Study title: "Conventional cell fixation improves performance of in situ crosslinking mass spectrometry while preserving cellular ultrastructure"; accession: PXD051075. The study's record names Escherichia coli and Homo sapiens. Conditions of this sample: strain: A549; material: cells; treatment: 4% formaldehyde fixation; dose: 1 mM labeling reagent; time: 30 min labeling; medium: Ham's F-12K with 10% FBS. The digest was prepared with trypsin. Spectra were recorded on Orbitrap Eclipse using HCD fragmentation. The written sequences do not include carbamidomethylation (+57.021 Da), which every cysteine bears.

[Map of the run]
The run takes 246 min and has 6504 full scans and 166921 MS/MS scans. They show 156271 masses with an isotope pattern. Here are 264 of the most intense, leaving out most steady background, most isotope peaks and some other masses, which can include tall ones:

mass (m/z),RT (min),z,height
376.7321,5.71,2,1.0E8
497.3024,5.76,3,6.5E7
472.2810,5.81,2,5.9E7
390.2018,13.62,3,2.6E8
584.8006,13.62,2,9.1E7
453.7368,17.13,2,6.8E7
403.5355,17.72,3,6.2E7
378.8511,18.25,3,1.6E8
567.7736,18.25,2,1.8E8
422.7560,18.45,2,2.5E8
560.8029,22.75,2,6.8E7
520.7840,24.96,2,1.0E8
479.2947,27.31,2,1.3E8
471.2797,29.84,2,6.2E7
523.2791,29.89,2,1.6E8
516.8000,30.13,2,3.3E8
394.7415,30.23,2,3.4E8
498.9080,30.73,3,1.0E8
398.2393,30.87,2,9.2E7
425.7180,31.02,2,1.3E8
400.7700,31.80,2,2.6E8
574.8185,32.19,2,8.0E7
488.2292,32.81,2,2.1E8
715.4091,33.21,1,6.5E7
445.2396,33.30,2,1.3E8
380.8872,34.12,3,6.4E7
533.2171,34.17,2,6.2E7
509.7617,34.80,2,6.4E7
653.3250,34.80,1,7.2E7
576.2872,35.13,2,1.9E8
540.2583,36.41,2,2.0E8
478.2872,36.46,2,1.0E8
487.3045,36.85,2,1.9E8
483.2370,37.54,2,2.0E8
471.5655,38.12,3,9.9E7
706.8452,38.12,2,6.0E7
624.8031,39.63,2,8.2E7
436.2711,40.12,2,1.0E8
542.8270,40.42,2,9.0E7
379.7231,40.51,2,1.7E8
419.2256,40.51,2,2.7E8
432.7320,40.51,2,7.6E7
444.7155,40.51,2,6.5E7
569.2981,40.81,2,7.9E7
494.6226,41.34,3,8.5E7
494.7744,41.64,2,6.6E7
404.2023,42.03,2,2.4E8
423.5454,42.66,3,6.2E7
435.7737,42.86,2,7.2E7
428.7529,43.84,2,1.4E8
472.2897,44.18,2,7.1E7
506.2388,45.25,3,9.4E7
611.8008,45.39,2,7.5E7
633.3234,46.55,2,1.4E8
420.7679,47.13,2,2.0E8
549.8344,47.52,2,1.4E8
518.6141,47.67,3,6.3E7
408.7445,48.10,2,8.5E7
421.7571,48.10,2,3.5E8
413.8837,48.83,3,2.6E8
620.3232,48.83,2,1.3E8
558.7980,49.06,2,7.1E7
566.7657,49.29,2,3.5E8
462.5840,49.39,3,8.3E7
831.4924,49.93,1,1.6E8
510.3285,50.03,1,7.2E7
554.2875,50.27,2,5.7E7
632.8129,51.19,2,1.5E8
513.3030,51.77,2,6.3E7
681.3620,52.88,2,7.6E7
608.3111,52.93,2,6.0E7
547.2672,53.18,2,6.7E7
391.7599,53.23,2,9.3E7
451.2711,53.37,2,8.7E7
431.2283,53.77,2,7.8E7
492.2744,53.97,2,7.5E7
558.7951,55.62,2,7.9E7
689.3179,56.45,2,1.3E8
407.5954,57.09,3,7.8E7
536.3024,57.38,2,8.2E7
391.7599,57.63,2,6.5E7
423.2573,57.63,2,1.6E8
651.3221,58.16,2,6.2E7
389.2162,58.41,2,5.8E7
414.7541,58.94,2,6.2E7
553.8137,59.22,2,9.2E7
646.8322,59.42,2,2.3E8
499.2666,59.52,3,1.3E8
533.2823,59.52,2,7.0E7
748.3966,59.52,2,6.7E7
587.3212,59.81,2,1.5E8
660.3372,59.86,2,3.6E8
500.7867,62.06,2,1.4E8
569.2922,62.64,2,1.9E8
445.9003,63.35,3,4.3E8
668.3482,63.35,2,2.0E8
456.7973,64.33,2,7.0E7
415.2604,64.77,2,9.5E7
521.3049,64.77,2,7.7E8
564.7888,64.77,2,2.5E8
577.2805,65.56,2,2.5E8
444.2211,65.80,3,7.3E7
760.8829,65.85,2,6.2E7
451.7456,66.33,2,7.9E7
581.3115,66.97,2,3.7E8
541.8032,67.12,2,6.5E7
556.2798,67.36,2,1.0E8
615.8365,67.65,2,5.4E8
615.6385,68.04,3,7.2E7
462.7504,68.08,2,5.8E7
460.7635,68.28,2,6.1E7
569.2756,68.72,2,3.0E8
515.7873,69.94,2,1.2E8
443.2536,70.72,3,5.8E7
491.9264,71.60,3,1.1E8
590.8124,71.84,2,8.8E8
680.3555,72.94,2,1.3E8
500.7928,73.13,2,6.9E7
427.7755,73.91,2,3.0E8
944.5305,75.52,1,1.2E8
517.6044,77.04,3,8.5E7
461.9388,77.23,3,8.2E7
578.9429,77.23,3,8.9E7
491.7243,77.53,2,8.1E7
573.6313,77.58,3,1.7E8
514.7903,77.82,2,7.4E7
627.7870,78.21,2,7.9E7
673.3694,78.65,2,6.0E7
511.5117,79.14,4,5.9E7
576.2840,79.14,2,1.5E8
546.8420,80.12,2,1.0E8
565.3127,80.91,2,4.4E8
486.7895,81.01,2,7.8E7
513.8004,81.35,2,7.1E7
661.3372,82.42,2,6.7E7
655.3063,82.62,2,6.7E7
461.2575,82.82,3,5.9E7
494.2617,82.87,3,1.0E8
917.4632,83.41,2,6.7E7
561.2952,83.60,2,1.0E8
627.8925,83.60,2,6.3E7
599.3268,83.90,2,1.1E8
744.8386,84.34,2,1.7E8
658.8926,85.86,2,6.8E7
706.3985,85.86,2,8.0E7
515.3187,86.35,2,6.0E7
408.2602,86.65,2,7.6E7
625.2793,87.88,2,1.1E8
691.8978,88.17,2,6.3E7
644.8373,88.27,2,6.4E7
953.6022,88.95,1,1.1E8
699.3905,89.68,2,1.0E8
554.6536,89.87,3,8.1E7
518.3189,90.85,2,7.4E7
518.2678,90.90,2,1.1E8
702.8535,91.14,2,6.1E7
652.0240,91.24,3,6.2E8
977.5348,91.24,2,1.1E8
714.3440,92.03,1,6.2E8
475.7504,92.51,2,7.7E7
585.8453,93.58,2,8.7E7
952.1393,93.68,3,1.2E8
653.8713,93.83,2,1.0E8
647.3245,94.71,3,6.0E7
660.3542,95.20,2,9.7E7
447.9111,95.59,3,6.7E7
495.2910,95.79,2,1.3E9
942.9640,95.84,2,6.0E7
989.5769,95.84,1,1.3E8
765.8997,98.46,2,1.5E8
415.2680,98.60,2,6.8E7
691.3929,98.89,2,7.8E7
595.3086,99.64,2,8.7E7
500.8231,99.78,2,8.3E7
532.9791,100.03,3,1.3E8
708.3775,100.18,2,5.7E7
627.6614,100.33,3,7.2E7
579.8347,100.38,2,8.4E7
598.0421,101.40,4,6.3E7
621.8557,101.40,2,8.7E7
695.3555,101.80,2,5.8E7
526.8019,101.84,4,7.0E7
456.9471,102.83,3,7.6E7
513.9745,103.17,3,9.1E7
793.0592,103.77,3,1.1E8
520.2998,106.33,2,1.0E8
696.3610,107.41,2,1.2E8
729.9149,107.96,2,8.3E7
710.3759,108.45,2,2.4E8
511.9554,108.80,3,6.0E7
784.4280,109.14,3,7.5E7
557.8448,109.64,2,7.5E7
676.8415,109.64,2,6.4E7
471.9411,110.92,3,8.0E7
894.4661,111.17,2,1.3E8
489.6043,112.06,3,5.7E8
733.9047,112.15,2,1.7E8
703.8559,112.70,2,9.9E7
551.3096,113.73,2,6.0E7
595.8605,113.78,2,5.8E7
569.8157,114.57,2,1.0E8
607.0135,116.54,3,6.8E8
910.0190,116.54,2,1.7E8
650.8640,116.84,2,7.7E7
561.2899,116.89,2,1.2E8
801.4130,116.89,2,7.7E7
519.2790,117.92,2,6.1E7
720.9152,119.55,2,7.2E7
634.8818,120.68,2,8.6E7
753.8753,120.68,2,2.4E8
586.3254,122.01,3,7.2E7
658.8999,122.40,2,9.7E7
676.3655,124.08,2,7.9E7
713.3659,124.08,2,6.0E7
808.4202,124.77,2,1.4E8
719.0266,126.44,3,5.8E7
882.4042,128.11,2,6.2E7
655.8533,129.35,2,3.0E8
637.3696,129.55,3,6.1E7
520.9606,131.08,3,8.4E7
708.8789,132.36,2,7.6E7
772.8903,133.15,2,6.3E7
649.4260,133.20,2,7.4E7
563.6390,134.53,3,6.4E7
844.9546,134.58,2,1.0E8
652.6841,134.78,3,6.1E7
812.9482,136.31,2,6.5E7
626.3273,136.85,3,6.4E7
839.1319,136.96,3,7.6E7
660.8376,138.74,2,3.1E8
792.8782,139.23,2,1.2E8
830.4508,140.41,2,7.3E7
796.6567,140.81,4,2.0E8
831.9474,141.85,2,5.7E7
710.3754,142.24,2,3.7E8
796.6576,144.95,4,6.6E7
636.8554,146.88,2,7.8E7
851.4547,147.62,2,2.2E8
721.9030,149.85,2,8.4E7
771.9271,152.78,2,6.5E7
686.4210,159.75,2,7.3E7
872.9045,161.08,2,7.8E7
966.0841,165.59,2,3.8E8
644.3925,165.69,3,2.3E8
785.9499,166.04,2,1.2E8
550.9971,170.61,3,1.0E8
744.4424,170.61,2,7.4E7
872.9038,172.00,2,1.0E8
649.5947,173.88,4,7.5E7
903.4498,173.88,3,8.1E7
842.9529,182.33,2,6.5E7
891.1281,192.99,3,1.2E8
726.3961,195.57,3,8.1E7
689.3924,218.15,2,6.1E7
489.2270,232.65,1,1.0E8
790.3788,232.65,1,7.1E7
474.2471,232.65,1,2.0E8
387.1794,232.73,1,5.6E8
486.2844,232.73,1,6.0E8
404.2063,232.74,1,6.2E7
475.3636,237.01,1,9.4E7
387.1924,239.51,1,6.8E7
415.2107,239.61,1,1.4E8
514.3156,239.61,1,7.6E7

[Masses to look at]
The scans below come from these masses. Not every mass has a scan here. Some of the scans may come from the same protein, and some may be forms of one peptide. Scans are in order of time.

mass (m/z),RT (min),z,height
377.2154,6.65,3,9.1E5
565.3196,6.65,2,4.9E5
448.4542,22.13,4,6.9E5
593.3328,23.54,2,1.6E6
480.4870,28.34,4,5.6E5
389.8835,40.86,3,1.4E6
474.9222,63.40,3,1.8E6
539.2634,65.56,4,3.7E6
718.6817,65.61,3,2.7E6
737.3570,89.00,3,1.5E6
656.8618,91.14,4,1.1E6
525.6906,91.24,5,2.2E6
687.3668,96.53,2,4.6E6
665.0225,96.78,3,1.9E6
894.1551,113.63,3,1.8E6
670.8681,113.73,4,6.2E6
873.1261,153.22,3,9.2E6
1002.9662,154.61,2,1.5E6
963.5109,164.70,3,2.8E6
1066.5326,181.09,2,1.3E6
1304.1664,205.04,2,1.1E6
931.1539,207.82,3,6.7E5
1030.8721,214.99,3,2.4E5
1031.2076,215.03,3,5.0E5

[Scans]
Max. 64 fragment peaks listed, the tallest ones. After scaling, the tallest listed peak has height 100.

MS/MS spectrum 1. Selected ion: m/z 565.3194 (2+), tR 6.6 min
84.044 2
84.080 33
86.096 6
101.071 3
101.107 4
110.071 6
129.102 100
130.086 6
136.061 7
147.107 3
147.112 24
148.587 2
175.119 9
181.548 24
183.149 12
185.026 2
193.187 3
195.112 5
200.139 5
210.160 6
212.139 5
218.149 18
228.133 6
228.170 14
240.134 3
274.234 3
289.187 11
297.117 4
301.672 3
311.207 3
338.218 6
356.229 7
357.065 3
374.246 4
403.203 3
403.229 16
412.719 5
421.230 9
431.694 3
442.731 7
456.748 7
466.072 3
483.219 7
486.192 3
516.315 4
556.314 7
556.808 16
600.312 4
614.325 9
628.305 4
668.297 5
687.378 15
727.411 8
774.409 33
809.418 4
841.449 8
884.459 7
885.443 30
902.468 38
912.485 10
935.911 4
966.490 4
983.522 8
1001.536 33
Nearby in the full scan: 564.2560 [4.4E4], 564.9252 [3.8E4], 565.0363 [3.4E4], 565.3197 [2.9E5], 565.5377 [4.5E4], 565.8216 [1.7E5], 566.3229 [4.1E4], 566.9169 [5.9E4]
Plausible peptides: {"KVQSGNINAAK": "secure, 99%"}
From: T-complex protein 1 subunit gamma (CCT3, P49368)
Labelled peaks: y1 +K 147.112, y2 +A 218.149, y3 +A 289.187, y4 +N 403.229, y5 +I 516.315, y7 +GN 687.378, y8 +S 774.409, y9 +Q 902.468, y10 +V 1001.536, b2 +KV 228.170, b3 +Q 356.229, b6 +SGN 614.325, b7 +I 727.411, b8 +N 841.449, b8 2+ 421.230, b9 +A 912.485, b9 2+ 456.748, b10 +A 983.522, y1-H2O 129.102, y1-NH3 130.086, y2-H2O 200.139, y9-H2O 884.459, y9-NH3 885.443, y9-H2O 2+ 442.731, b2-H2O 210.160, b3-H2O 338.218, b8-NH3 2+ 412.719, b10-NH3 966.490, a1 101.107, prec-H2O 2+ 556.314, prec-NH3 2+ 556.808, int(VQ) 228.133, immonium Q-NH3 84.044, immonium K-NH3 84.080, immonium L/I 86.096, immonium Q 101.071

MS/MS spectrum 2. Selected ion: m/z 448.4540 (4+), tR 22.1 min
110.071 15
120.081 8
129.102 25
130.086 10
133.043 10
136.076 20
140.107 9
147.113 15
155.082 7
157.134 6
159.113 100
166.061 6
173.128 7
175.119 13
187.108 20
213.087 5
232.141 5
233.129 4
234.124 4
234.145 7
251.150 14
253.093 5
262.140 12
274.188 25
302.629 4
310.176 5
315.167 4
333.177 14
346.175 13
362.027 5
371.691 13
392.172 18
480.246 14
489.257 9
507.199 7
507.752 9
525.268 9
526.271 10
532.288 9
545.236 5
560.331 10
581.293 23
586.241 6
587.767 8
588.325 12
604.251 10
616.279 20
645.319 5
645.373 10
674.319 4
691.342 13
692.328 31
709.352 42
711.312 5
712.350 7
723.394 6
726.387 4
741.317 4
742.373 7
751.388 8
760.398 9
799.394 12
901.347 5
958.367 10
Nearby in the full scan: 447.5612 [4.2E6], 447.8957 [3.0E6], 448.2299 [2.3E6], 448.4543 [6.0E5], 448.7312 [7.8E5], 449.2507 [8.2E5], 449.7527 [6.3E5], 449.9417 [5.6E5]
Plausible peptides: {"IHTGEKPYTCPDCGR": "probable, 90%"}
From: Zinc finger protein 787 (ZNF787, Q6DD87)
Labelled peaks: y1 +R 175.119, y2 +G 232.141, y3 +C 392.172, y4 +D 507.199, y5 +P 604.251, y5 2+ 302.629, b2 +IH 251.150, y5-H2O 586.241, immonium H 110.071, immonium C(cam) 133.043, immonium Y 136.076

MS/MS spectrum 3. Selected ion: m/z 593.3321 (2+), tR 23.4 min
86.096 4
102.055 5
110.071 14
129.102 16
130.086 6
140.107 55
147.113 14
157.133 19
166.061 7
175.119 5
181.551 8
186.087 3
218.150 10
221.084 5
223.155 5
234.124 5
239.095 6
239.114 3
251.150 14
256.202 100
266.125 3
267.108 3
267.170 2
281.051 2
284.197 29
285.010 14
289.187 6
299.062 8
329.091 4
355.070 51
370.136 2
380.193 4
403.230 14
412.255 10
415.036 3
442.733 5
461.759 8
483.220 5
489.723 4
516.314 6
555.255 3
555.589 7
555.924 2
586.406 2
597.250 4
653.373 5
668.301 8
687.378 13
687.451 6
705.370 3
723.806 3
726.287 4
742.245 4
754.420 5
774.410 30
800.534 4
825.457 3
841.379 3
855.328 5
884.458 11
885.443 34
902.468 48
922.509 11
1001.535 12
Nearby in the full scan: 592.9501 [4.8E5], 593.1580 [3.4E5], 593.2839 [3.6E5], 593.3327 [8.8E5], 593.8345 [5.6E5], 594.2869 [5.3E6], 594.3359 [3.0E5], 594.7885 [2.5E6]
Against scan 1, this peptide measures about 56.03 Da heavier. Recurring here: that scan's y2, y3, y4, y5, y7, y8, y9 and y10. Shifted by that mass: that scan's b2 to 284.197, b3 to 412.255.
Plausible peptides: {"K(prop)VQSGNINAAK": "probable, 90%"}
From: T-complex protein 1 subunit gamma (CCT3, P49368)
Labelled peaks: y1 +K 147.113, y2 +A 218.150, y3 +A 289.187, y4 +N 403.230, y5 +I 516.314, y7 +GN 687.378, y8 +S 774.410, y9 +Q 902.468, y10 +V 1001.535, b2 +K(prop)V 284.197, b3 +Q 412.255, y1-H2O 129.102, y1-NH3 130.086, y9-H2O 884.458, y9-NH3 885.443, y9-H2O 2+ 442.733, b2-NH3 267.170, a1 157.133, a2 256.202, int(NA) 186.087, immonium L/I 86.096

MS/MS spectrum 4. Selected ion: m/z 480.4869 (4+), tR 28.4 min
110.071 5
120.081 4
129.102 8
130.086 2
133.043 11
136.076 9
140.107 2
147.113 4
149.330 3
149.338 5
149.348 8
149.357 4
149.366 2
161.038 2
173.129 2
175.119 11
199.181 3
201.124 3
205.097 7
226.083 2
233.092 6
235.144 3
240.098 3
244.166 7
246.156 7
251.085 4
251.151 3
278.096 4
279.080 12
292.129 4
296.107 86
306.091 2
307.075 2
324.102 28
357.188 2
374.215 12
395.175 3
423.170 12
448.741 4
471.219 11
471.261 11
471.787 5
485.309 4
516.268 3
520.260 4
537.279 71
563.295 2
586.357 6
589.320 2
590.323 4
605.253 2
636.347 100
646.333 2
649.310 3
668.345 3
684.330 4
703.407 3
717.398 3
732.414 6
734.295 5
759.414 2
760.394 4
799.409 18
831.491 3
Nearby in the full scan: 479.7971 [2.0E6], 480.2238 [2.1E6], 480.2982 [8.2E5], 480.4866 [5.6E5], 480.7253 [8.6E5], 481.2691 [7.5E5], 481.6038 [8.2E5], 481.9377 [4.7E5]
Plausible peptides: {"IHTGEKPYACLECGKR": "probable, 90%"}
From: Zinc finger protein 787 (ZNF787, Q6DD87)
Labelled peaks: y1 +R 175.119, y4 +CGK 520.260, y5 +E 649.310, b2 +IH 251.151, immonium H 110.071, immonium C(cam) 133.043, immonium Y 136.076
Another precursor seems to contribute: CYVYQAR/2 at m/z 480.22, with y2 246.156, b2 324.102, y3 374.215, b3 423.170, y4 537.279, y5 636.347, y6 799.409

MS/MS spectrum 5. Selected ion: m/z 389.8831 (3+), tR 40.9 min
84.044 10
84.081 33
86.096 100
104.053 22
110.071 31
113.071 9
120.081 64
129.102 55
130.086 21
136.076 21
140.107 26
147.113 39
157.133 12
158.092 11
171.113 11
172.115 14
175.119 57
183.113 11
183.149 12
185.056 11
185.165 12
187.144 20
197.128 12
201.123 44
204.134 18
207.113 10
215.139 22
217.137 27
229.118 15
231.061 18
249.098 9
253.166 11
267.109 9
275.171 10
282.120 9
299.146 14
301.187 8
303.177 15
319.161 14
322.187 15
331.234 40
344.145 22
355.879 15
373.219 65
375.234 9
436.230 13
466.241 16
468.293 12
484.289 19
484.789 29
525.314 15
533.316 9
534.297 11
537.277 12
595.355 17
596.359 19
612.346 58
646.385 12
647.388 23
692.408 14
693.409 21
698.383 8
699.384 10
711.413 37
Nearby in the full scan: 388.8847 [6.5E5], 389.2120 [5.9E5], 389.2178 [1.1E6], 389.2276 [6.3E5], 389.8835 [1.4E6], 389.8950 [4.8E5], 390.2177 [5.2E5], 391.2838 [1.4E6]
Plausible peptides: {"IDDIVSGHK(prop)K": "probable, 90%"}
From: T-complex protein 1 subunit gamma (CCT3, P49368)
Labelled peaks: y1 +K 147.113, y2 +K(prop) 331.234, y3 +H 468.293, y4 +G 525.314, y5 +S 612.346, y6 +V 711.413, b2 +ID 229.118, b3 +D 344.145, y1-H2O 129.102, y1-NH3 130.086, y6-H2O 693.409, a2 201.123, int(SGH) 282.120, int(SGHK(prop)) 466.241, immonium K-NH3 84.081, immonium L/I 86.096, immonium H 110.071

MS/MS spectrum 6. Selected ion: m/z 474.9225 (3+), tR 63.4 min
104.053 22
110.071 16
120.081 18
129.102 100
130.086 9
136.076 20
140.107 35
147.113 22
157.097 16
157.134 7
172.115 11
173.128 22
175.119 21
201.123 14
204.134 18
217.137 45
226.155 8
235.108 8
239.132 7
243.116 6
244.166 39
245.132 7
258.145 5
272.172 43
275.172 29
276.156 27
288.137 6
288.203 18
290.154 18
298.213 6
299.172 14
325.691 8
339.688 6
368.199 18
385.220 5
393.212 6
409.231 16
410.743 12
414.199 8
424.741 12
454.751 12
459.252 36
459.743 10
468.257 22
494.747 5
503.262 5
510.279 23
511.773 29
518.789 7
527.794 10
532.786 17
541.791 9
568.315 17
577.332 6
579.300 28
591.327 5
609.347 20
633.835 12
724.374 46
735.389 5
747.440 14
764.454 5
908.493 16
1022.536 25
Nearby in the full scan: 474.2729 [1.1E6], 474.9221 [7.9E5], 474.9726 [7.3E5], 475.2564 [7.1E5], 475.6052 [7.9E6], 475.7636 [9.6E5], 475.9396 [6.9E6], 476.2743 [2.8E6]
Plausible peptides: {"GVMINK(prop)DVTHPR": "probable, 90%"}
From: T-complex protein 1 subunit gamma (CCT3, P49368)
Labelled peaks: y1 +R 175.119, y2 +P 272.172, y3 +H 409.231, y4 +T 510.279, y5 +V 609.347, y6 +D 724.374, y7 +K(prop) 908.493, y7 2+ 454.751, y8 +N 1022.536, y8 2+ 511.773, y9 2+ +I 568.315, y10 2+ +M 633.835, b2 +GV 157.097, b3 +M 288.137, y8-NH3 2+ 503.262, a2 129.102, int(VT-CO) 173.128, int(VT) 201.123, int(MI-CO) 217.137, int(MI) 245.132, int(NK(prop)) 299.172, int(NK(prop)D) 414.199, immonium M 104.053, immonium H 110.071

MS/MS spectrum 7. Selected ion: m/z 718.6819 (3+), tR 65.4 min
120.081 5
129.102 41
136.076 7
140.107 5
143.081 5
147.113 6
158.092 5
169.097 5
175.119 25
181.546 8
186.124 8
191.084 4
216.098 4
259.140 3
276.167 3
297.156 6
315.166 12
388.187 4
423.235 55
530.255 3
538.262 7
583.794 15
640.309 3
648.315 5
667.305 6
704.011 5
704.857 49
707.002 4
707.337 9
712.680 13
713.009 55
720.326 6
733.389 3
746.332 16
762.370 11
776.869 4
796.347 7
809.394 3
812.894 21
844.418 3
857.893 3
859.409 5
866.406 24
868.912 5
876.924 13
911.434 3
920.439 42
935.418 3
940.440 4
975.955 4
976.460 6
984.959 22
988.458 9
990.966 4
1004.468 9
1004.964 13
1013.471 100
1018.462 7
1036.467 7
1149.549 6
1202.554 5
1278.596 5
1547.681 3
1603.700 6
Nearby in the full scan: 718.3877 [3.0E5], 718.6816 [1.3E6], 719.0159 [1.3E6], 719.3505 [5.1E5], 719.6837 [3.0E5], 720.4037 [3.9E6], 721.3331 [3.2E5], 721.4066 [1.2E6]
Plausible peptides: {"KGESQTDIEITREEDFTR": "secure, 99%"}
From: T-complex protein 1 subunit gamma (CCT3, P49368)
Labelled peaks: y1 +R 175.119, y2 +T 276.167, y3 +F 423.235, y4 +D 538.262, y5 +E 667.305, y6 +E 796.347, y9 2+ +ITR 583.794, y10 2+ +E 648.315, y11 2+ +I 704.857, y12 2+ +D 762.370, y13 2+ +T 812.894, y14 2+ +Q 876.924, y15 2+ +S 920.439, y16 2+ +E 984.959, y17 2+ +G 1013.471, b2 +KG 186.124, b3 +E 315.166, b5 +SQ 530.255, b7 +TD 746.332, b8 +I 859.409, b9 +E 988.458, b15 2+ 866.406, y1-NH3 158.092, y2-NH3 259.140, y7-NH3 935.418, y8-NH3 1036.467, y9-NH3 1149.549, y10-NH3 1278.596, y15-H2O 2+ 911.434, y16-H2O 2+ 975.955, y17-H2O 2+ 1004.468, y17-NH3 2+ 1004.964, b2-NH3 169.097, b3-H2O 297.156, b15-NH3 2+ 857.893, prec-H2O 3+ 712.680, prec-NH3 3+ 713.009, int(SQ) 216.098, immonium F 120.081, y16-H2O 2+ M+1 976.460

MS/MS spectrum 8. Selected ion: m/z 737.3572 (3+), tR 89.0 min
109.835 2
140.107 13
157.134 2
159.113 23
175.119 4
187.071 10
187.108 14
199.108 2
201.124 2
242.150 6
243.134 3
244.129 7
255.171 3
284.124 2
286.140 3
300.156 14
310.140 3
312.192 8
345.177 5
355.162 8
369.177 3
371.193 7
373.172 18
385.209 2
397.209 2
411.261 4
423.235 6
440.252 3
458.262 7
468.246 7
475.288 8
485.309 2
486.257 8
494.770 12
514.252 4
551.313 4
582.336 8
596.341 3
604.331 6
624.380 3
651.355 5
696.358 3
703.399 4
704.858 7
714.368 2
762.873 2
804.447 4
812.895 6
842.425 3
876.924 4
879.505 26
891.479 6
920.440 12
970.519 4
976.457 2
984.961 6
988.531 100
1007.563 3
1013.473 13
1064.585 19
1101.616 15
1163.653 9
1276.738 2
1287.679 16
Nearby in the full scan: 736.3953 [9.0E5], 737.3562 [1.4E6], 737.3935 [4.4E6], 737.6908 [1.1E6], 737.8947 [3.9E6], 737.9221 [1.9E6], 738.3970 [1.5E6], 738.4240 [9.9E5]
Plausible peptides: {"K(prop)GESQTDIEITREEDFTR": "uncertain, 40%"}
From: T-complex protein 1 subunit gamma (CCT3, P49368), if the peptide is right
Labelled peaks: y1 +R 175.119, y3 +FT 423.235, y11 2+ 704.858, y13 2+ +TD 812.895, y14 2+ +Q 876.924, y15 2+ +S 920.440, y16 2+ +E 984.961, y17 2+ +G 1013.473, b2 +K(prop)G 242.150, b3 +E 371.193, y16-NH3 2+ 976.457, a1 157.134

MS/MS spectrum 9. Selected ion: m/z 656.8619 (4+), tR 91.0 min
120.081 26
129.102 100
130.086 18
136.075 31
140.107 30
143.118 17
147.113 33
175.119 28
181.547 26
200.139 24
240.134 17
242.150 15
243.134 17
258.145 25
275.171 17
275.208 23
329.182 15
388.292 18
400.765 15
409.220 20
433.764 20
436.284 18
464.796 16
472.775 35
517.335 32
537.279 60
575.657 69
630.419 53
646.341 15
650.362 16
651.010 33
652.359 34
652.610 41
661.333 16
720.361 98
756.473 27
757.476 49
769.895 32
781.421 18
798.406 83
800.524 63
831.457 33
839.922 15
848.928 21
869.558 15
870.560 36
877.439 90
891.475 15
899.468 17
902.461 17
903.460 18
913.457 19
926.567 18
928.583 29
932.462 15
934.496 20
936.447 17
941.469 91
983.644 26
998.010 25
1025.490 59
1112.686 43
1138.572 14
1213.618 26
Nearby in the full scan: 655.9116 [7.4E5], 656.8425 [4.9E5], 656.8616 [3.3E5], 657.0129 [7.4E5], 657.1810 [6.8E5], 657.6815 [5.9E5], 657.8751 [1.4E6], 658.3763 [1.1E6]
Plausible peptides: {"IVSRPEELREDDVGTGAGLLEIKK": "secure, 99%"}
From: T-complex protein 1 subunit gamma (CCT3, P49368)
Labelled peaks: y1 +K 147.113, y2 +K 275.208, y3 +I 388.292, y4 +E 517.335, y5 +L 630.419, y7 +GL 800.524, y7 2+ 400.765, y8 2+ +A 436.284, y9 +G 928.583, y9 2+ 464.796, b12 2+ 720.361, b13 2+ +V 769.895, b14 2+ +G 798.406, b15 2+ +T 848.928, b16 2+ +G 877.439, b18 2+ +AG 941.469, b19 2+ +L 998.010, y1-H2O 129.102, y1-NH3 130.086, b15-H2O 2+ 839.922, b18-H2O 2+ 932.462, prec-H2O 4+ 652.359, prec-NH3 4+ 652.610, int(VGT-H2O) 240.134, int(AGL) 242.150, int(EL) 243.134, int(VGT) 258.145

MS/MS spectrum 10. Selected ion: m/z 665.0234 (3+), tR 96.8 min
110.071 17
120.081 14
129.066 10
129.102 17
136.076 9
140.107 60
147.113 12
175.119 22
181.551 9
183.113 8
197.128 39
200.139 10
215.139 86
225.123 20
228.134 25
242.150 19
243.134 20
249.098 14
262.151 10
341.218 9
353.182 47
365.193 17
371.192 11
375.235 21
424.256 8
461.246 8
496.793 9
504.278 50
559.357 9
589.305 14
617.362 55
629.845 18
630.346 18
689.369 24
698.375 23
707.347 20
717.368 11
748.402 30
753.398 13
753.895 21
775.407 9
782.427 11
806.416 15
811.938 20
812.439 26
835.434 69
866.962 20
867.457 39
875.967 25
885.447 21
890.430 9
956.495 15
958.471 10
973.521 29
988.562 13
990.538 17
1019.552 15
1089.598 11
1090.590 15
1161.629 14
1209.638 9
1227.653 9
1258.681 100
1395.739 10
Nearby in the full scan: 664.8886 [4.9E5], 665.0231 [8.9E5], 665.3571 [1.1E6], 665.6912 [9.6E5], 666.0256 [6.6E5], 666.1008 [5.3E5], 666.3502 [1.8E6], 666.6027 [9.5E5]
Plausible peptides: {"EIQVQHPAAK(prop)SMIEISR": "probable, 90%"}
From: T-complex protein 1 subunit gamma (CCT3, P49368)
Labelled peaks: y1 +R 175.119, y2 +S 262.151, y3 +I 375.235, y4 +E 504.278, y5 +I 617.362, y6 +M 748.402, y7 +S 835.434, y8 +K(prop) 1019.552, y9 +A 1090.590, y10 +A 1161.629, y11 +P 1258.681, y11 2+ 629.845, y12 +H 1395.739, y12 2+ 698.375, y14 2+ +VQ 811.938, y15 2+ +Q 875.967, b2 +EI 243.134, b3 +Q 371.192, y12-H2O 2+ 689.369, y13-H2O 2+ 753.398, y13-NH3 2+ 753.895, y15-H2O 2+ 866.962, y15-NH3 2+ 867.457, b2-H2O 225.123, b3-H2O 353.182, b6-H2O 717.368, b9-H2O 956.495, b11-H2O 1227.653, a2 215.139, int(QV-CO) 200.139, int(QV) 228.134, int(IQ) 242.150, int(IQV) 341.218, int(VQH) 365.193, int(PAAK(prop)) 424.256, immonium H 110.071, y11 2+ M+1 630.346, y14 2+ M+1 812.439

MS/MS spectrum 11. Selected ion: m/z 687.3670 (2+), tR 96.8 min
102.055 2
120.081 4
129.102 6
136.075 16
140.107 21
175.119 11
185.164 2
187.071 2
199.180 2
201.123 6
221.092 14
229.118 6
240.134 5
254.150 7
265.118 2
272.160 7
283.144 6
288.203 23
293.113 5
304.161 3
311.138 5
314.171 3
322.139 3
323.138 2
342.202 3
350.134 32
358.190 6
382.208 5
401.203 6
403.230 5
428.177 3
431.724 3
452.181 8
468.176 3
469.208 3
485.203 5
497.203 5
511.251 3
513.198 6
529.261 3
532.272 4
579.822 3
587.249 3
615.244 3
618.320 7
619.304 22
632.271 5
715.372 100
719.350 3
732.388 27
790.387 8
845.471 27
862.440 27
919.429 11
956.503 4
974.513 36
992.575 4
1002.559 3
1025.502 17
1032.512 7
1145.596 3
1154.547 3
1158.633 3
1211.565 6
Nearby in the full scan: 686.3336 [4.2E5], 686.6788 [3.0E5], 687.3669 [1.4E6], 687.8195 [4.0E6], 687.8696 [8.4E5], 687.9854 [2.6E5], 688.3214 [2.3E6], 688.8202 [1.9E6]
Plausible peptides: {"GASK(prop)EILSEVER": "probable, 90%"}
From: T-complex protein 1 subunit gamma (CCT3, P49368)
Labelled peaks: y1 +R 175.119, y2 +E 304.161, y3 +V 403.230, y4 +E 532.272, y5 +S 619.304, y6 +L 732.388, y7 +I 845.471, y8 +E 974.513, y9 +K(prop) 1158.633, y9 2+ 579.822, b5 529.261, y8-H2O 956.503, b4-H2O 382.208, b5-H2O 511.251, int(LS) 201.123, int(EV) 229.118, int(SK(prop)-H2O) 254.150, int(SK(prop)) 272.160, int(K(prop)E) 314.171, int(SK(prop)E) 401.203, immonium E 102.055

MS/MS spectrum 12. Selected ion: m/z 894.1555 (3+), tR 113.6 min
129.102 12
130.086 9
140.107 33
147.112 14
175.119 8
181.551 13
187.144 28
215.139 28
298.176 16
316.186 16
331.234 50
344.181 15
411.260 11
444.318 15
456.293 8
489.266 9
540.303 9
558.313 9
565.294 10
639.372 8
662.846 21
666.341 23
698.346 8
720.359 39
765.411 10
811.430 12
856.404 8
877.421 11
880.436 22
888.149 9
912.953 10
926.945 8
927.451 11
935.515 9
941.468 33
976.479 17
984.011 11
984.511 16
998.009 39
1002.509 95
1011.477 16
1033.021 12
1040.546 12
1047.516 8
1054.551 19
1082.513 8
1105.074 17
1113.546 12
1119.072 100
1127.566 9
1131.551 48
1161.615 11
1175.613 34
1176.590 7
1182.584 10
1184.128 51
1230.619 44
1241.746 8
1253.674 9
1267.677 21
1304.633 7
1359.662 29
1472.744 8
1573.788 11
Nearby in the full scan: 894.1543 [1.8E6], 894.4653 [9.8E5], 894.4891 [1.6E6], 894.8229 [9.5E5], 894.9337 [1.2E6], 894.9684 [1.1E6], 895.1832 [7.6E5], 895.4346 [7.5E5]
Plausible peptides: {"IVSRPEELREDDVGTGAGLLEIK(prop)K": "uncertain, 40%"}
From: T-complex protein 1 subunit gamma (CCT3, P49368), if the peptide is right
Labelled peaks: y1 +K 147.112, y2 +K(prop) 331.234, y3 +I 444.318, y12 1241.746, y17 2+ 935.515, b4 456.293, b7 +PEE 811.430, b11 2+ 662.846, b12 2+ +D 720.359, b17 2+ 912.953, b18 2+ +G 941.468, b19 2+ +L 998.009, b20 2+ +L 1054.551, b21 2+ +E 1119.072, b22 2+ +I 1175.613, b23 2+ +K(prop) 1267.677, y1-H2O 129.102, y1-NH3 130.086, prec-H2O 3+ 888.149

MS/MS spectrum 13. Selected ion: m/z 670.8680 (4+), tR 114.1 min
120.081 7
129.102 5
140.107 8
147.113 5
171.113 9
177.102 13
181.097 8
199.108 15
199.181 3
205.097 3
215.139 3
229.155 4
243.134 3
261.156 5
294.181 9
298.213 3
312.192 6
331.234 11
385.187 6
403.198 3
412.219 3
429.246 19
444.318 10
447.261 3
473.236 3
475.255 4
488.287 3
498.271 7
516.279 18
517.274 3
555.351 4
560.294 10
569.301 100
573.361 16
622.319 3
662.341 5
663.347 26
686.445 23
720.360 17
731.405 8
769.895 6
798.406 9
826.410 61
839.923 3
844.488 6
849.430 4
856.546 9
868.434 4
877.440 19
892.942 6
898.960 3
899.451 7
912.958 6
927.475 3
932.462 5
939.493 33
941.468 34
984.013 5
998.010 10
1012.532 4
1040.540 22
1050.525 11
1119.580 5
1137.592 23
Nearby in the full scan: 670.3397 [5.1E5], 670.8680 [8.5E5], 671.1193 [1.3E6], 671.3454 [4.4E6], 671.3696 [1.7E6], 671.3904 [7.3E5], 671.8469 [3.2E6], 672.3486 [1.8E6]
Plausible peptides: {"IVSRPEELREDDVGTGAGLLEIK(prop)K": "uncertain, 40%"}
From: T-complex protein 1 subunit gamma (CCT3, P49368), if the peptide is right
Labelled peaks: y1 +K 147.113, y2 +K(prop) 331.234, y3 +I 444.318, y4 +E 573.361, y5 +L 686.445, y7 +GL 856.546, b12 2+ 720.360, b13 2+ +V 769.895, b14 2+ +G 798.406, b16 2+ +TG 877.440, b17 2+ +A 912.958, b18 2+ +G 941.468, b19 2+ +L 998.010, y1-H2O 129.102, y4-H2O 555.351, b15-H2O 2+ 839.923, b16-H2O 2+ 868.434, b18-H2O 2+ 932.462

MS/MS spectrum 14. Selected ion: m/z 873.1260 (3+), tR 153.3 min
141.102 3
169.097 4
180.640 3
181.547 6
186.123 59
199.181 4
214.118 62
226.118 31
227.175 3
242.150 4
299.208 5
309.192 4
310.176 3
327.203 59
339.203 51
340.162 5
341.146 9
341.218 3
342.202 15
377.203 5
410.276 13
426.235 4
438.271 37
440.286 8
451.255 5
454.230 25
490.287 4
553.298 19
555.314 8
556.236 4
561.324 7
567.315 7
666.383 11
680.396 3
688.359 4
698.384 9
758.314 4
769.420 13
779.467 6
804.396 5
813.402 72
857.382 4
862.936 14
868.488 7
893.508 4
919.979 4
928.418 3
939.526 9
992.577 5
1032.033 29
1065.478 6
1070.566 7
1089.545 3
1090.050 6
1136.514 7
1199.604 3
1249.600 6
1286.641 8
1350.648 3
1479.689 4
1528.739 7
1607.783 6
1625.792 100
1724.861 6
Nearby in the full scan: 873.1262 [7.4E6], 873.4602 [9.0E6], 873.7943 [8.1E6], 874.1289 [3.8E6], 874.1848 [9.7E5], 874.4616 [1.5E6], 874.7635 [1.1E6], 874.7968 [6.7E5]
Plausible peptides: {"NVLLDPQLVPGGGASEMAVAHALTEK": "secure, 99%"}
From: T-complex protein 1 subunit gamma (CCT3, P49368)
Labelled peaks: y3 +TEK 377.203, y4 +L 490.287, y5 +A 561.324, y6 +H 698.384, y7 +A 769.420, y8 +V 868.488, y9 +A 939.526, y10 +M 1070.566, y11 +E 1199.604, y12 +S 1286.641, y16 1528.739, y17 +P 1625.792, y17 2+ 813.402, y18 +V 1724.861, y18 2+ 862.936, y21 2+ +PQL 1032.033, y22 2+ +D 1089.545, b2 +NV 214.118, b3 +L 327.203, b4 +L 440.286, b5 +D 555.314, b8 +PQL 893.508, b9 +V 992.577, y8-NH3 2+ 426.235, y17-H2O 1607.783, y17-H2O 2+ 804.396, b3-H2O 309.192, b3-NH3 310.176, a2 186.123, a3 299.208, int(LL-CO) 199.181, int(PQ) 226.118, int(LL) 227.175, int(QL) 242.150, int(PQL) 339.203, int(PGGGA) 340.162, int(DPQ) 341.146, int(QLV) 341.218, int(LLD) 342.202, int(PQLV) 438.271, int(LDPQ) 454.230, y22 2+ M+1 1090.050

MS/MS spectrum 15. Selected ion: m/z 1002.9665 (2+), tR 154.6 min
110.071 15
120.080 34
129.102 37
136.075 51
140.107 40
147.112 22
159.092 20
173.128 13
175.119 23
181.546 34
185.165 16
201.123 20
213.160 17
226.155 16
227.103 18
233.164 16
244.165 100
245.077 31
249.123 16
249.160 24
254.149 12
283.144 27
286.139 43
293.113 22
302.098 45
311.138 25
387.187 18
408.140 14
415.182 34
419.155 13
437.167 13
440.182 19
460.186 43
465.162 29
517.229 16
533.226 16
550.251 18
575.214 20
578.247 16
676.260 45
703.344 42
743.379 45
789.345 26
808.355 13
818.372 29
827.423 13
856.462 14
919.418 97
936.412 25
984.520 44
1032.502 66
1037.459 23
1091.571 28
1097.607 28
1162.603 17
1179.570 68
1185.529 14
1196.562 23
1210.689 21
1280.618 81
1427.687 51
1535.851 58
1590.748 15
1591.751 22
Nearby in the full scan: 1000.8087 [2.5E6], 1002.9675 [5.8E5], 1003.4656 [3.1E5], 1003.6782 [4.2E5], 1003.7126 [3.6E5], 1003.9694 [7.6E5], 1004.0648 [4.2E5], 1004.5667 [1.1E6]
Plausible peptides: {"IGDEYFTFITDCK(prop)DPK": "probable, 90%"}
From: T-complex protein 1 subunit gamma (CCT3, P49368)
Labelled peaks: y1 +K 147.112, y2 +P 244.165, y5 +CK(prop)D 703.344, y6 +D 818.372, y7 +T 919.418, y8 +I 1032.502, y9 +F 1179.570, y10 +T 1280.618, y11 +F 1427.687, y12 +Y 1590.748, b3 +IGD 286.139, b4 +E 415.182, b5 +Y 578.247, y1-H2O 129.102, y2-H2O 226.155, b7-H2O 808.355, a4 387.187, a5 550.251, int(GDE) 302.098, int(DEY) 408.140, int(EYF) 440.182, int(DCK(prop)) 460.186, int(GDEY) 465.162, int(DCK(prop)D) 575.214, immonium F 120.080, immonium Y 136.075, y12 M+1 1591.751

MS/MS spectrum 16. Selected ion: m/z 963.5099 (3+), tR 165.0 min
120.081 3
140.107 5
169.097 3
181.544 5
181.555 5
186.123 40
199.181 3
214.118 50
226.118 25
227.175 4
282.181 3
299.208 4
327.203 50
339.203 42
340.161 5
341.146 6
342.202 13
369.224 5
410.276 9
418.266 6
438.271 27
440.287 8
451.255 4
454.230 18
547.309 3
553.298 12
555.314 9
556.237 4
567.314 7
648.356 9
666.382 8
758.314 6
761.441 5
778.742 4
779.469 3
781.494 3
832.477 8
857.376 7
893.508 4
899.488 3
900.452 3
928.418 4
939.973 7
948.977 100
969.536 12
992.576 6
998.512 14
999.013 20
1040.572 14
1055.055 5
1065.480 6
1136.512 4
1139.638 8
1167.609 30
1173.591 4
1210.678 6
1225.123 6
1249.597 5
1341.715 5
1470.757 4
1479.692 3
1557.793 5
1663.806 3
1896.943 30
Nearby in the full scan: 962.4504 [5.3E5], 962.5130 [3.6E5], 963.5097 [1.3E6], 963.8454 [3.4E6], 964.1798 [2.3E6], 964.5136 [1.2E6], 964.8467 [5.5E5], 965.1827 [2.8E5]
Compared with scan 14, this peptide measures about 271.15 Da heavier. Recurring here: that scan's b2, b3, b4, b5, b8 and b9. Shifted by that mass: scan 14's y3 to 648.356 (y5 here), y4 to 761.441 (y6 here), y5 to 832.477 (y7 here), y6 to 969.536 (y8 here), y7 to 1040.572 (y9 here).
Plausible peptides: {"NVLLDPQLVPGGGASEMAVAHALTEK(prop)SK": "probable, 90%"}
From: T-complex protein 1 subunit gamma (CCT3, P49368)
Labelled peaks: y3 +K(prop)SK 418.266, y4 +E 547.309, y5 +T 648.356, y6 +L 761.441, y7 +A 832.477, y8 +H 969.536, y9 +A 1040.572, y10 +V 1139.638, y11 +A 1210.678, y12 +M 1341.715, y13 +E 1470.757, y14 +S 1557.793, y18 2+ 900.452, y19 +P 1896.943, y19 2+ 948.977, y20 2+ +V 998.512, y21 2+ +L 1055.055, y23 2+ +PQ 1167.609, y24 2+ +D 1225.123, b2 +NV 214.118, b3 +L 327.203, b4 +L 440.287, b5 +D 555.314, b8 +PQL 893.508, b9 +V 992.576, y19-H2O 2+ 939.973, a2 186.123, a3 299.208, int(LL-CO) 199.181, int(PQ) 226.118, int(LL) 227.175, int(PQL) 339.203, int(PGGGA) 340.161, int(DPQ) 341.146, int(LLD) 342.202, int(PQLV) 438.271, int(LDPQ) 454.230, y20 2+ M+1 999.013

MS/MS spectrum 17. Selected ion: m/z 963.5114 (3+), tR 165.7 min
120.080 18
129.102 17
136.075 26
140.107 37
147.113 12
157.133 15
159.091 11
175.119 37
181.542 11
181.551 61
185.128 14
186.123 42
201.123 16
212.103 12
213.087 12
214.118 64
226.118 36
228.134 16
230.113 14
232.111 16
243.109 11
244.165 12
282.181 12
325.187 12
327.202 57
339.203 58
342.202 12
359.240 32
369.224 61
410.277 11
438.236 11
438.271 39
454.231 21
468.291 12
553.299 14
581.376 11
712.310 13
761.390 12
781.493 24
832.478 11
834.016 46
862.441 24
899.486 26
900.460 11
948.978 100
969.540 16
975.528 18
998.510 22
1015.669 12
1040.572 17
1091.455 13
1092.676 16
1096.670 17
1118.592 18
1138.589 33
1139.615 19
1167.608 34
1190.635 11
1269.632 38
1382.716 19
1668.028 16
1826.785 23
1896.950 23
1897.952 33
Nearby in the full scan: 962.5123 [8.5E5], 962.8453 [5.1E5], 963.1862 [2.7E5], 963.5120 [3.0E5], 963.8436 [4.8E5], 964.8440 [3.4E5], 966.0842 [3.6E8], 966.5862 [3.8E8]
Plausible peptides: {"NVLLDPQLVPGGGASEMAVAHALTEK(prop)SK": "outside chance, 35%"}
From: T-complex protein 1 subunit gamma (CCT3, P49368), if the peptide is right
Labelled peaks: y1 +K 147.113, y7 832.478, y8 +H 969.540, y9 +A 1040.572, y19 1896.950, y19 2+ 948.978, y20 2+ +V 998.510, y23 2+ +PQL 1167.608, b2 +NV 214.118, b3 +L 327.202, y1-H2O 129.102, y3-NH3 2+ 201.123, a2 186.123, int(PGG) 212.103, int(GGGA) 243.109, int(PQL) 339.203, int(LLD) 342.202, int(PQLV) 438.271, int(LDPQ) 454.231, y19 M+1 1897.952

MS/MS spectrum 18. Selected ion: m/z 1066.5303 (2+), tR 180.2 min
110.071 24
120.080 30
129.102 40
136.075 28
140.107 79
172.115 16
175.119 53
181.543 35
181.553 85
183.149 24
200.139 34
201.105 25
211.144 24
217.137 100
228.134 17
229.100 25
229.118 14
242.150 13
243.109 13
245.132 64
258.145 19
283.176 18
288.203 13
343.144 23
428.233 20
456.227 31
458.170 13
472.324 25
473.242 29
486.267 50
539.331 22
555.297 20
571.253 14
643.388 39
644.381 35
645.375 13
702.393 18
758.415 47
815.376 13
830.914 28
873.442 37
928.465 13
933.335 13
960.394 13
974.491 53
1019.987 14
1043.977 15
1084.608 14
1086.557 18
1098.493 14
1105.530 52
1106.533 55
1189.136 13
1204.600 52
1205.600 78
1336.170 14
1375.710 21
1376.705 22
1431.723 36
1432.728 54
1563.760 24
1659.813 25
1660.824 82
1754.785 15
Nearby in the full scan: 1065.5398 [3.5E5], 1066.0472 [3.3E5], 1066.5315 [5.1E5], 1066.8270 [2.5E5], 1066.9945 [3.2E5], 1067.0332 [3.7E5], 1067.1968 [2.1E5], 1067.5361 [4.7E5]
Plausible peptides: {"MLLDPMGGIVMTN(deam)DGNAILR": "secure, 98%"}
From: T-complex protein 1 subunit gamma (CCT3, P49368)
Labelled peaks: y1 +R 175.119, y2 +L 288.203, y4 +AI 472.324, y6 +GN 643.388, y7 +D 758.415, y8 +N(deam) 873.442, y9 +T 974.491, y10 +M 1105.530, y11 +V 1204.600, y14 +GGI 1431.723, y16 +PM 1659.813, b2 +ML 245.132, b4 +LD 473.242, b8 815.376, b9 +I 928.465, a2 217.137, int(GGI) 228.134, int(GNA) 243.109, int(PMGG) 343.144, int(PMGGI) 456.227, int(PMGGIV) 555.297, y10 M+1 1106.533, y14 M+1 1432.728

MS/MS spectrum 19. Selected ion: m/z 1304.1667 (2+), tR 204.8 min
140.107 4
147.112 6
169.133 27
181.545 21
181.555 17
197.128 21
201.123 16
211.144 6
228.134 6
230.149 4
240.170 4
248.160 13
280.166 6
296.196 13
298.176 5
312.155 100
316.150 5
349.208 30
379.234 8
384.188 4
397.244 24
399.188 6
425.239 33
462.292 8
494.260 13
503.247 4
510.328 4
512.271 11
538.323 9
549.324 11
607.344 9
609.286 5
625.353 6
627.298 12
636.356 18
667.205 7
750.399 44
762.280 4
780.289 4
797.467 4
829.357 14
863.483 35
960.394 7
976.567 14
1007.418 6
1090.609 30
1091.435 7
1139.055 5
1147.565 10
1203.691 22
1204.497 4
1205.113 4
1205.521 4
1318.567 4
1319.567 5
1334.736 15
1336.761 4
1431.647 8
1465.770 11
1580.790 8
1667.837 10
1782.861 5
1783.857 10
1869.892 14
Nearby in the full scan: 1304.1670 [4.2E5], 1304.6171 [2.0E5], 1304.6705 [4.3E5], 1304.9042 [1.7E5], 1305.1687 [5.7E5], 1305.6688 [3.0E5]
Plausible peptides: {"ISIPVDISDSDMMLNIINSSITTK": "secure, 99%"}
From: T-complex protein 1 subunit gamma (CCT3, P49368)
Labelled peaks: y1 +K 147.112, y2 +T 248.160, y3 +T 349.208, y4 +I 462.292, y5 +S 549.324, y6 +S 636.356, y7 +N 750.399, y8 +I 863.483, y9 +I 976.567, y10 +N 1090.609, y11 +L 1203.691, y12 +M 1334.736, y13 +M 1465.770, y14 +D 1580.790, y15 +S 1667.837, y16 +D 1782.861, y17 +S 1869.892, y21 2+ 1147.565, b2 +IS 201.123, b5 +IPV 510.328, b6 +D 625.353, y2-H2O 230.149, y21-NH3 2+ 1139.055, b3-H2O 296.196, b6-H2O 607.344, int(PV-CO) 169.133, int(PV) 197.128, int(IP) 211.144, int(LN) 228.134, int(SIP-H2O) 280.166, int(SIP) 298.176, int(PVD) 312.155, int(DIS) 316.150, int(SIPV) 397.244, int(IPVD) 425.239, int(PVDIS) 512.271, int(PVDISD) 627.298, y16 M+1 1783.857

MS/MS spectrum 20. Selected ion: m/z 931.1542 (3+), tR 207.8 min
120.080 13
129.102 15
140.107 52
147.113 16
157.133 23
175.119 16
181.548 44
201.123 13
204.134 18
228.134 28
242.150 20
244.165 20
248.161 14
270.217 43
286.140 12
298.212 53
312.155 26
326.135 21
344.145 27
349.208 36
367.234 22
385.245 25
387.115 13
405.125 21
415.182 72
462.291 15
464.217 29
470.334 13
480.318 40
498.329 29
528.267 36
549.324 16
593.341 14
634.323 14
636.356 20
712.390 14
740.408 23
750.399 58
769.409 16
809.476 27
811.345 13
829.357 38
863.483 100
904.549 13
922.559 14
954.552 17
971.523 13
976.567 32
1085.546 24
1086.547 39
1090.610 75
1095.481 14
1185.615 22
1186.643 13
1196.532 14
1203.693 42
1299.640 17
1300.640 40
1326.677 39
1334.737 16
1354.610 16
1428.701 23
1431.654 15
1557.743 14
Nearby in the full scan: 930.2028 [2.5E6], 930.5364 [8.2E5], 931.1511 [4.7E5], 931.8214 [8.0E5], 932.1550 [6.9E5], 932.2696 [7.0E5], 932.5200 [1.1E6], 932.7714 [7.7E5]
Relative to scan 19, the neutral mass is about 184.12 Da heavier. Recurring here: that scan's y5, y6, y7, y8, y9, y10, y11 and y12. Shifted by that mass: that scan's b2 to 385.245 (b3 here), b6 to 809.476 (b7 here).
Plausible peptides: {"K(prop)ISIPVDISDSDMMLNIINSSITTK": "probable, 85%"}
From: T-complex protein 1 subunit gamma (CCT3, P49368)
Labelled peaks: y1 +K 147.113, y2 +T 248.161, y3 +T 349.208, y4 +I 462.291, y5 +S 549.324, y6 +S 636.356, y7 +N 750.399, y8 +I 863.483, y9 +I 976.567, y10 +N 1090.610, y11 +L 1203.693, y12 +M 1334.737, b2 +K(prop)I 298.212, b3 +S 385.245, b4 +I 498.329, b7 +PVD 809.476, b8 +I 922.559, b12 1326.677, y1-H2O 129.102, y11-H2O 2+ 593.341, b3-H2O 367.234, b4-H2O 480.318, b8-H2O 904.549, a1 157.133, a2 270.217, a4 470.334, int(IS) 201.123, int(LN) 228.134, int(PVD) 312.155, int(SDSD) 405.125

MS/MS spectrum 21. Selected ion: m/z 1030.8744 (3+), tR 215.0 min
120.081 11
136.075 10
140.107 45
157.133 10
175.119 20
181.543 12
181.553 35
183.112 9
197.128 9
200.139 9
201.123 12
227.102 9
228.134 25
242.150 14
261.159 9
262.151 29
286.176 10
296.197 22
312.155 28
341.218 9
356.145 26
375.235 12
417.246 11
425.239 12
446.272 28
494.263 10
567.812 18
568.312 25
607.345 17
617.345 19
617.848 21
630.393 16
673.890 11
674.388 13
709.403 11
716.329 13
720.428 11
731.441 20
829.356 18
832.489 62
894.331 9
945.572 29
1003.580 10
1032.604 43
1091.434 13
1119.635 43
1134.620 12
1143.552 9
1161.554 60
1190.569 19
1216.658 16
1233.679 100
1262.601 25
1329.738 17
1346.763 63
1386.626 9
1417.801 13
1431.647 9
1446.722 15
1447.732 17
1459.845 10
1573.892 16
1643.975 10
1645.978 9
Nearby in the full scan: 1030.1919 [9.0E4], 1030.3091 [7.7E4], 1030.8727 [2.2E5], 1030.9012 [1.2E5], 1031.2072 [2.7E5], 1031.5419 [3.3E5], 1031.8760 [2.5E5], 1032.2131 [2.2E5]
Compared with scan 19, the neutral mass is about 483.28 Da heavier. Shared peaks include that scan's b2. Moved by the same mass: scan 19's y1 to 630.393 (y5 here), y2 to 731.441 (y6 here), y3 to 832.489 (y7 here), y4 to 945.572 (y8 here), y5 to 1032.604 (y9 here).
Plausible peptides: {"ISIPVDISDSDMMLNIINSSITTK(prop)AISR": "probable, 90%"}
From: T-complex protein 1 subunit gamma (CCT3, P49368)
Labelled peaks: y1 +R 175.119, y2 +S 262.151, y3 +I 375.235, y4 +A 446.272, y5 +K(prop) 630.393, y6 +T 731.441, y7 +T 832.489, y8 +I 945.572, y9 +S 1032.604, y10 +S 1119.635, y11 +N 1233.679, y11 2+ 617.345, y12 +I 1346.763, y12 2+ 673.890, y13 +I 1459.845, y14 +N 1573.892, b2 +IS 201.123, y11-NH3 1216.658, y12-NH3 1329.738, b2-H2O 183.112, b3-H2O 296.197, b6-H2O 607.345, b7-H2O 720.428, b13-H2O 1386.626, int(PV) 197.128, int(LN-CO) 200.139, int(LN) 228.134, int(TK(prop)) 286.176, int(PVD) 312.155, int(LNI) 341.218, int(IPVD) 425.239, y11 2+ M+1 617.848, y12 2+ M+1 674.388

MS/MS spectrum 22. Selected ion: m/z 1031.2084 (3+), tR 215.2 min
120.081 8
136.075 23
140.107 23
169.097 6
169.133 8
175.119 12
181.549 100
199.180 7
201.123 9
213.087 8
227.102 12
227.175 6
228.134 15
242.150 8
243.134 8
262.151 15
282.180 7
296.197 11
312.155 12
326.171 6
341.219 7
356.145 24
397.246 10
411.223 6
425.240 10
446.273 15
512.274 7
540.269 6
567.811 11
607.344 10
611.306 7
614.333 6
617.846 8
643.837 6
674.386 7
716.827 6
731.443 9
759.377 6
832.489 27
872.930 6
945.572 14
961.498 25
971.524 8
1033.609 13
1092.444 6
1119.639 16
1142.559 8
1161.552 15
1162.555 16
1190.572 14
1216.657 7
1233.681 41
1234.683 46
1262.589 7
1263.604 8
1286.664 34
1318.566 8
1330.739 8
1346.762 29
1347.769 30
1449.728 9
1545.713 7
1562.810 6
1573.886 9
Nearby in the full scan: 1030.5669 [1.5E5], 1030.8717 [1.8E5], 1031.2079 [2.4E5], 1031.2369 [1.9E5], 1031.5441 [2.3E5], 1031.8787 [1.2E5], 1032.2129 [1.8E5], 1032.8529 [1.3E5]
Plausible peptides: {"ISIPVDISDSDMMLNIINSSITTK(prop)AISR selected as M+1": "uncertain, 40%"}
From: T-complex protein 1 subunit gamma (CCT3, P49368), if the peptide is right
Labelled peaks: y1 +R 175.119, y2 +S 262.151, y4 +AI 446.273, y6 +TK(prop) 731.443, y7 +T 832.489, y8 +I 945.572, y10 +SS 1119.639, y11 +N 1233.681, y12 +I 1346.762, y14 +NI 1573.886, b2 +IS 201.123, b11 1142.559, y11-NH3 1216.657, b3-H2O 296.197, b6-H2O 607.344, int(PVD) 312.155, int(LNI) 341.219, int(SIPV) 397.246, int(IPVD) 425.240, int(PVDIS) 512.274, y11 M+1 1234.683, y12 M+1 1347.769

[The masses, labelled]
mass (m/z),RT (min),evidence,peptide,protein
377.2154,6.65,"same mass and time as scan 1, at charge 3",KVQSGNINAAK,CCT3
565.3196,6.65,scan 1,KVQSGNINAAK,CCT3
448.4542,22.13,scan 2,IHTGEKPYTCPDCGR,ZNF787
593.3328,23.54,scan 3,K(prop)VQSGNINAAK,CCT3
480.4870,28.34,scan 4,IHTGEKPYACLECGKR,ZNF787
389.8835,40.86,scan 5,IDDIVSGHK(prop)K,CCT3
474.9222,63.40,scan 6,GVMINK(prop)DVTHPR,CCT3
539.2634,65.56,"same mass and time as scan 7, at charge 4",KGESQTDIEITREEDFTR,CCT3
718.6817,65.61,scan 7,KGESQTDIEITREEDFTR,CCT3
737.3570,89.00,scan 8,K(prop)GESQTDIEITREEDFTR (only a guess),"CCT3, if the peptide is right"
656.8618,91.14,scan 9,IVSRPEELREDDVGTGAGLLEIKK,CCT3
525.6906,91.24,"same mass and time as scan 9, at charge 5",IVSRPEELREDDVGTGAGLLEIKK,CCT3
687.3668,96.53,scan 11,GASK(prop)EILSEVER,CCT3
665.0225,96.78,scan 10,EIQVQHPAAK(prop)SMIEISR,CCT3
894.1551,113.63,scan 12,IVSRPEELREDDVGTGAGLLEIK(prop)K (only a guess),"CCT3, if the peptide is right"
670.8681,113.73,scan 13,IVSRPEELREDDVGTGAGLLEIK(prop)K (only a guess),"CCT3, if the peptide is right"
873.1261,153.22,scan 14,NVLLDPQLVPGGGASEMAVAHALTEK,CCT3
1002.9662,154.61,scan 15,IGDEYFTFITDCK(prop)DPK,CCT3
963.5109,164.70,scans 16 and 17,NVLLDPQLVPGGGASEMAVAHALTEK(prop)SK,CCT3
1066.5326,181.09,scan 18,MLLDPMGGIVMTN(deam)DGNAILR,CCT3
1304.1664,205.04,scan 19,ISIPVDISDSDMMLNIINSSITTK,CCT3
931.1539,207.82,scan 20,K(prop)ISIPVDISDSDMMLNIINSSITTK,CCT3
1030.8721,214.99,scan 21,ISIPVDISDSDMMLNIINSSITTK(prop)AISR,CCT3
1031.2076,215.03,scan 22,ISIPVDISDSDMMLNIINSSITTK(prop)AISR selected as M+1 (only a guess),"CCT3, if the peptide is right"

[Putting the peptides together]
- Scans 1, 3, 5, 6, 7, 9, 10, 11, 14, 15, 16, 18, 19, 20 and 21: 14 peptides of T-complex protein 1 subunit gamma (CCT3, P49368). These scans cover residues 21-31, 49-85, 139-167, 217-228, 249-266, 331-370, 378-389, 400-427 and 519-528 of its 545 residues. Scans 8, 12, 13, 17 and 22 may belong here too.
- Scans 2 and 4: 2 peptides of Zinc finger protein 787 (ZNF787, Q6DD87). These scans cover residues 115-130 and 143-157 of its 382 residues.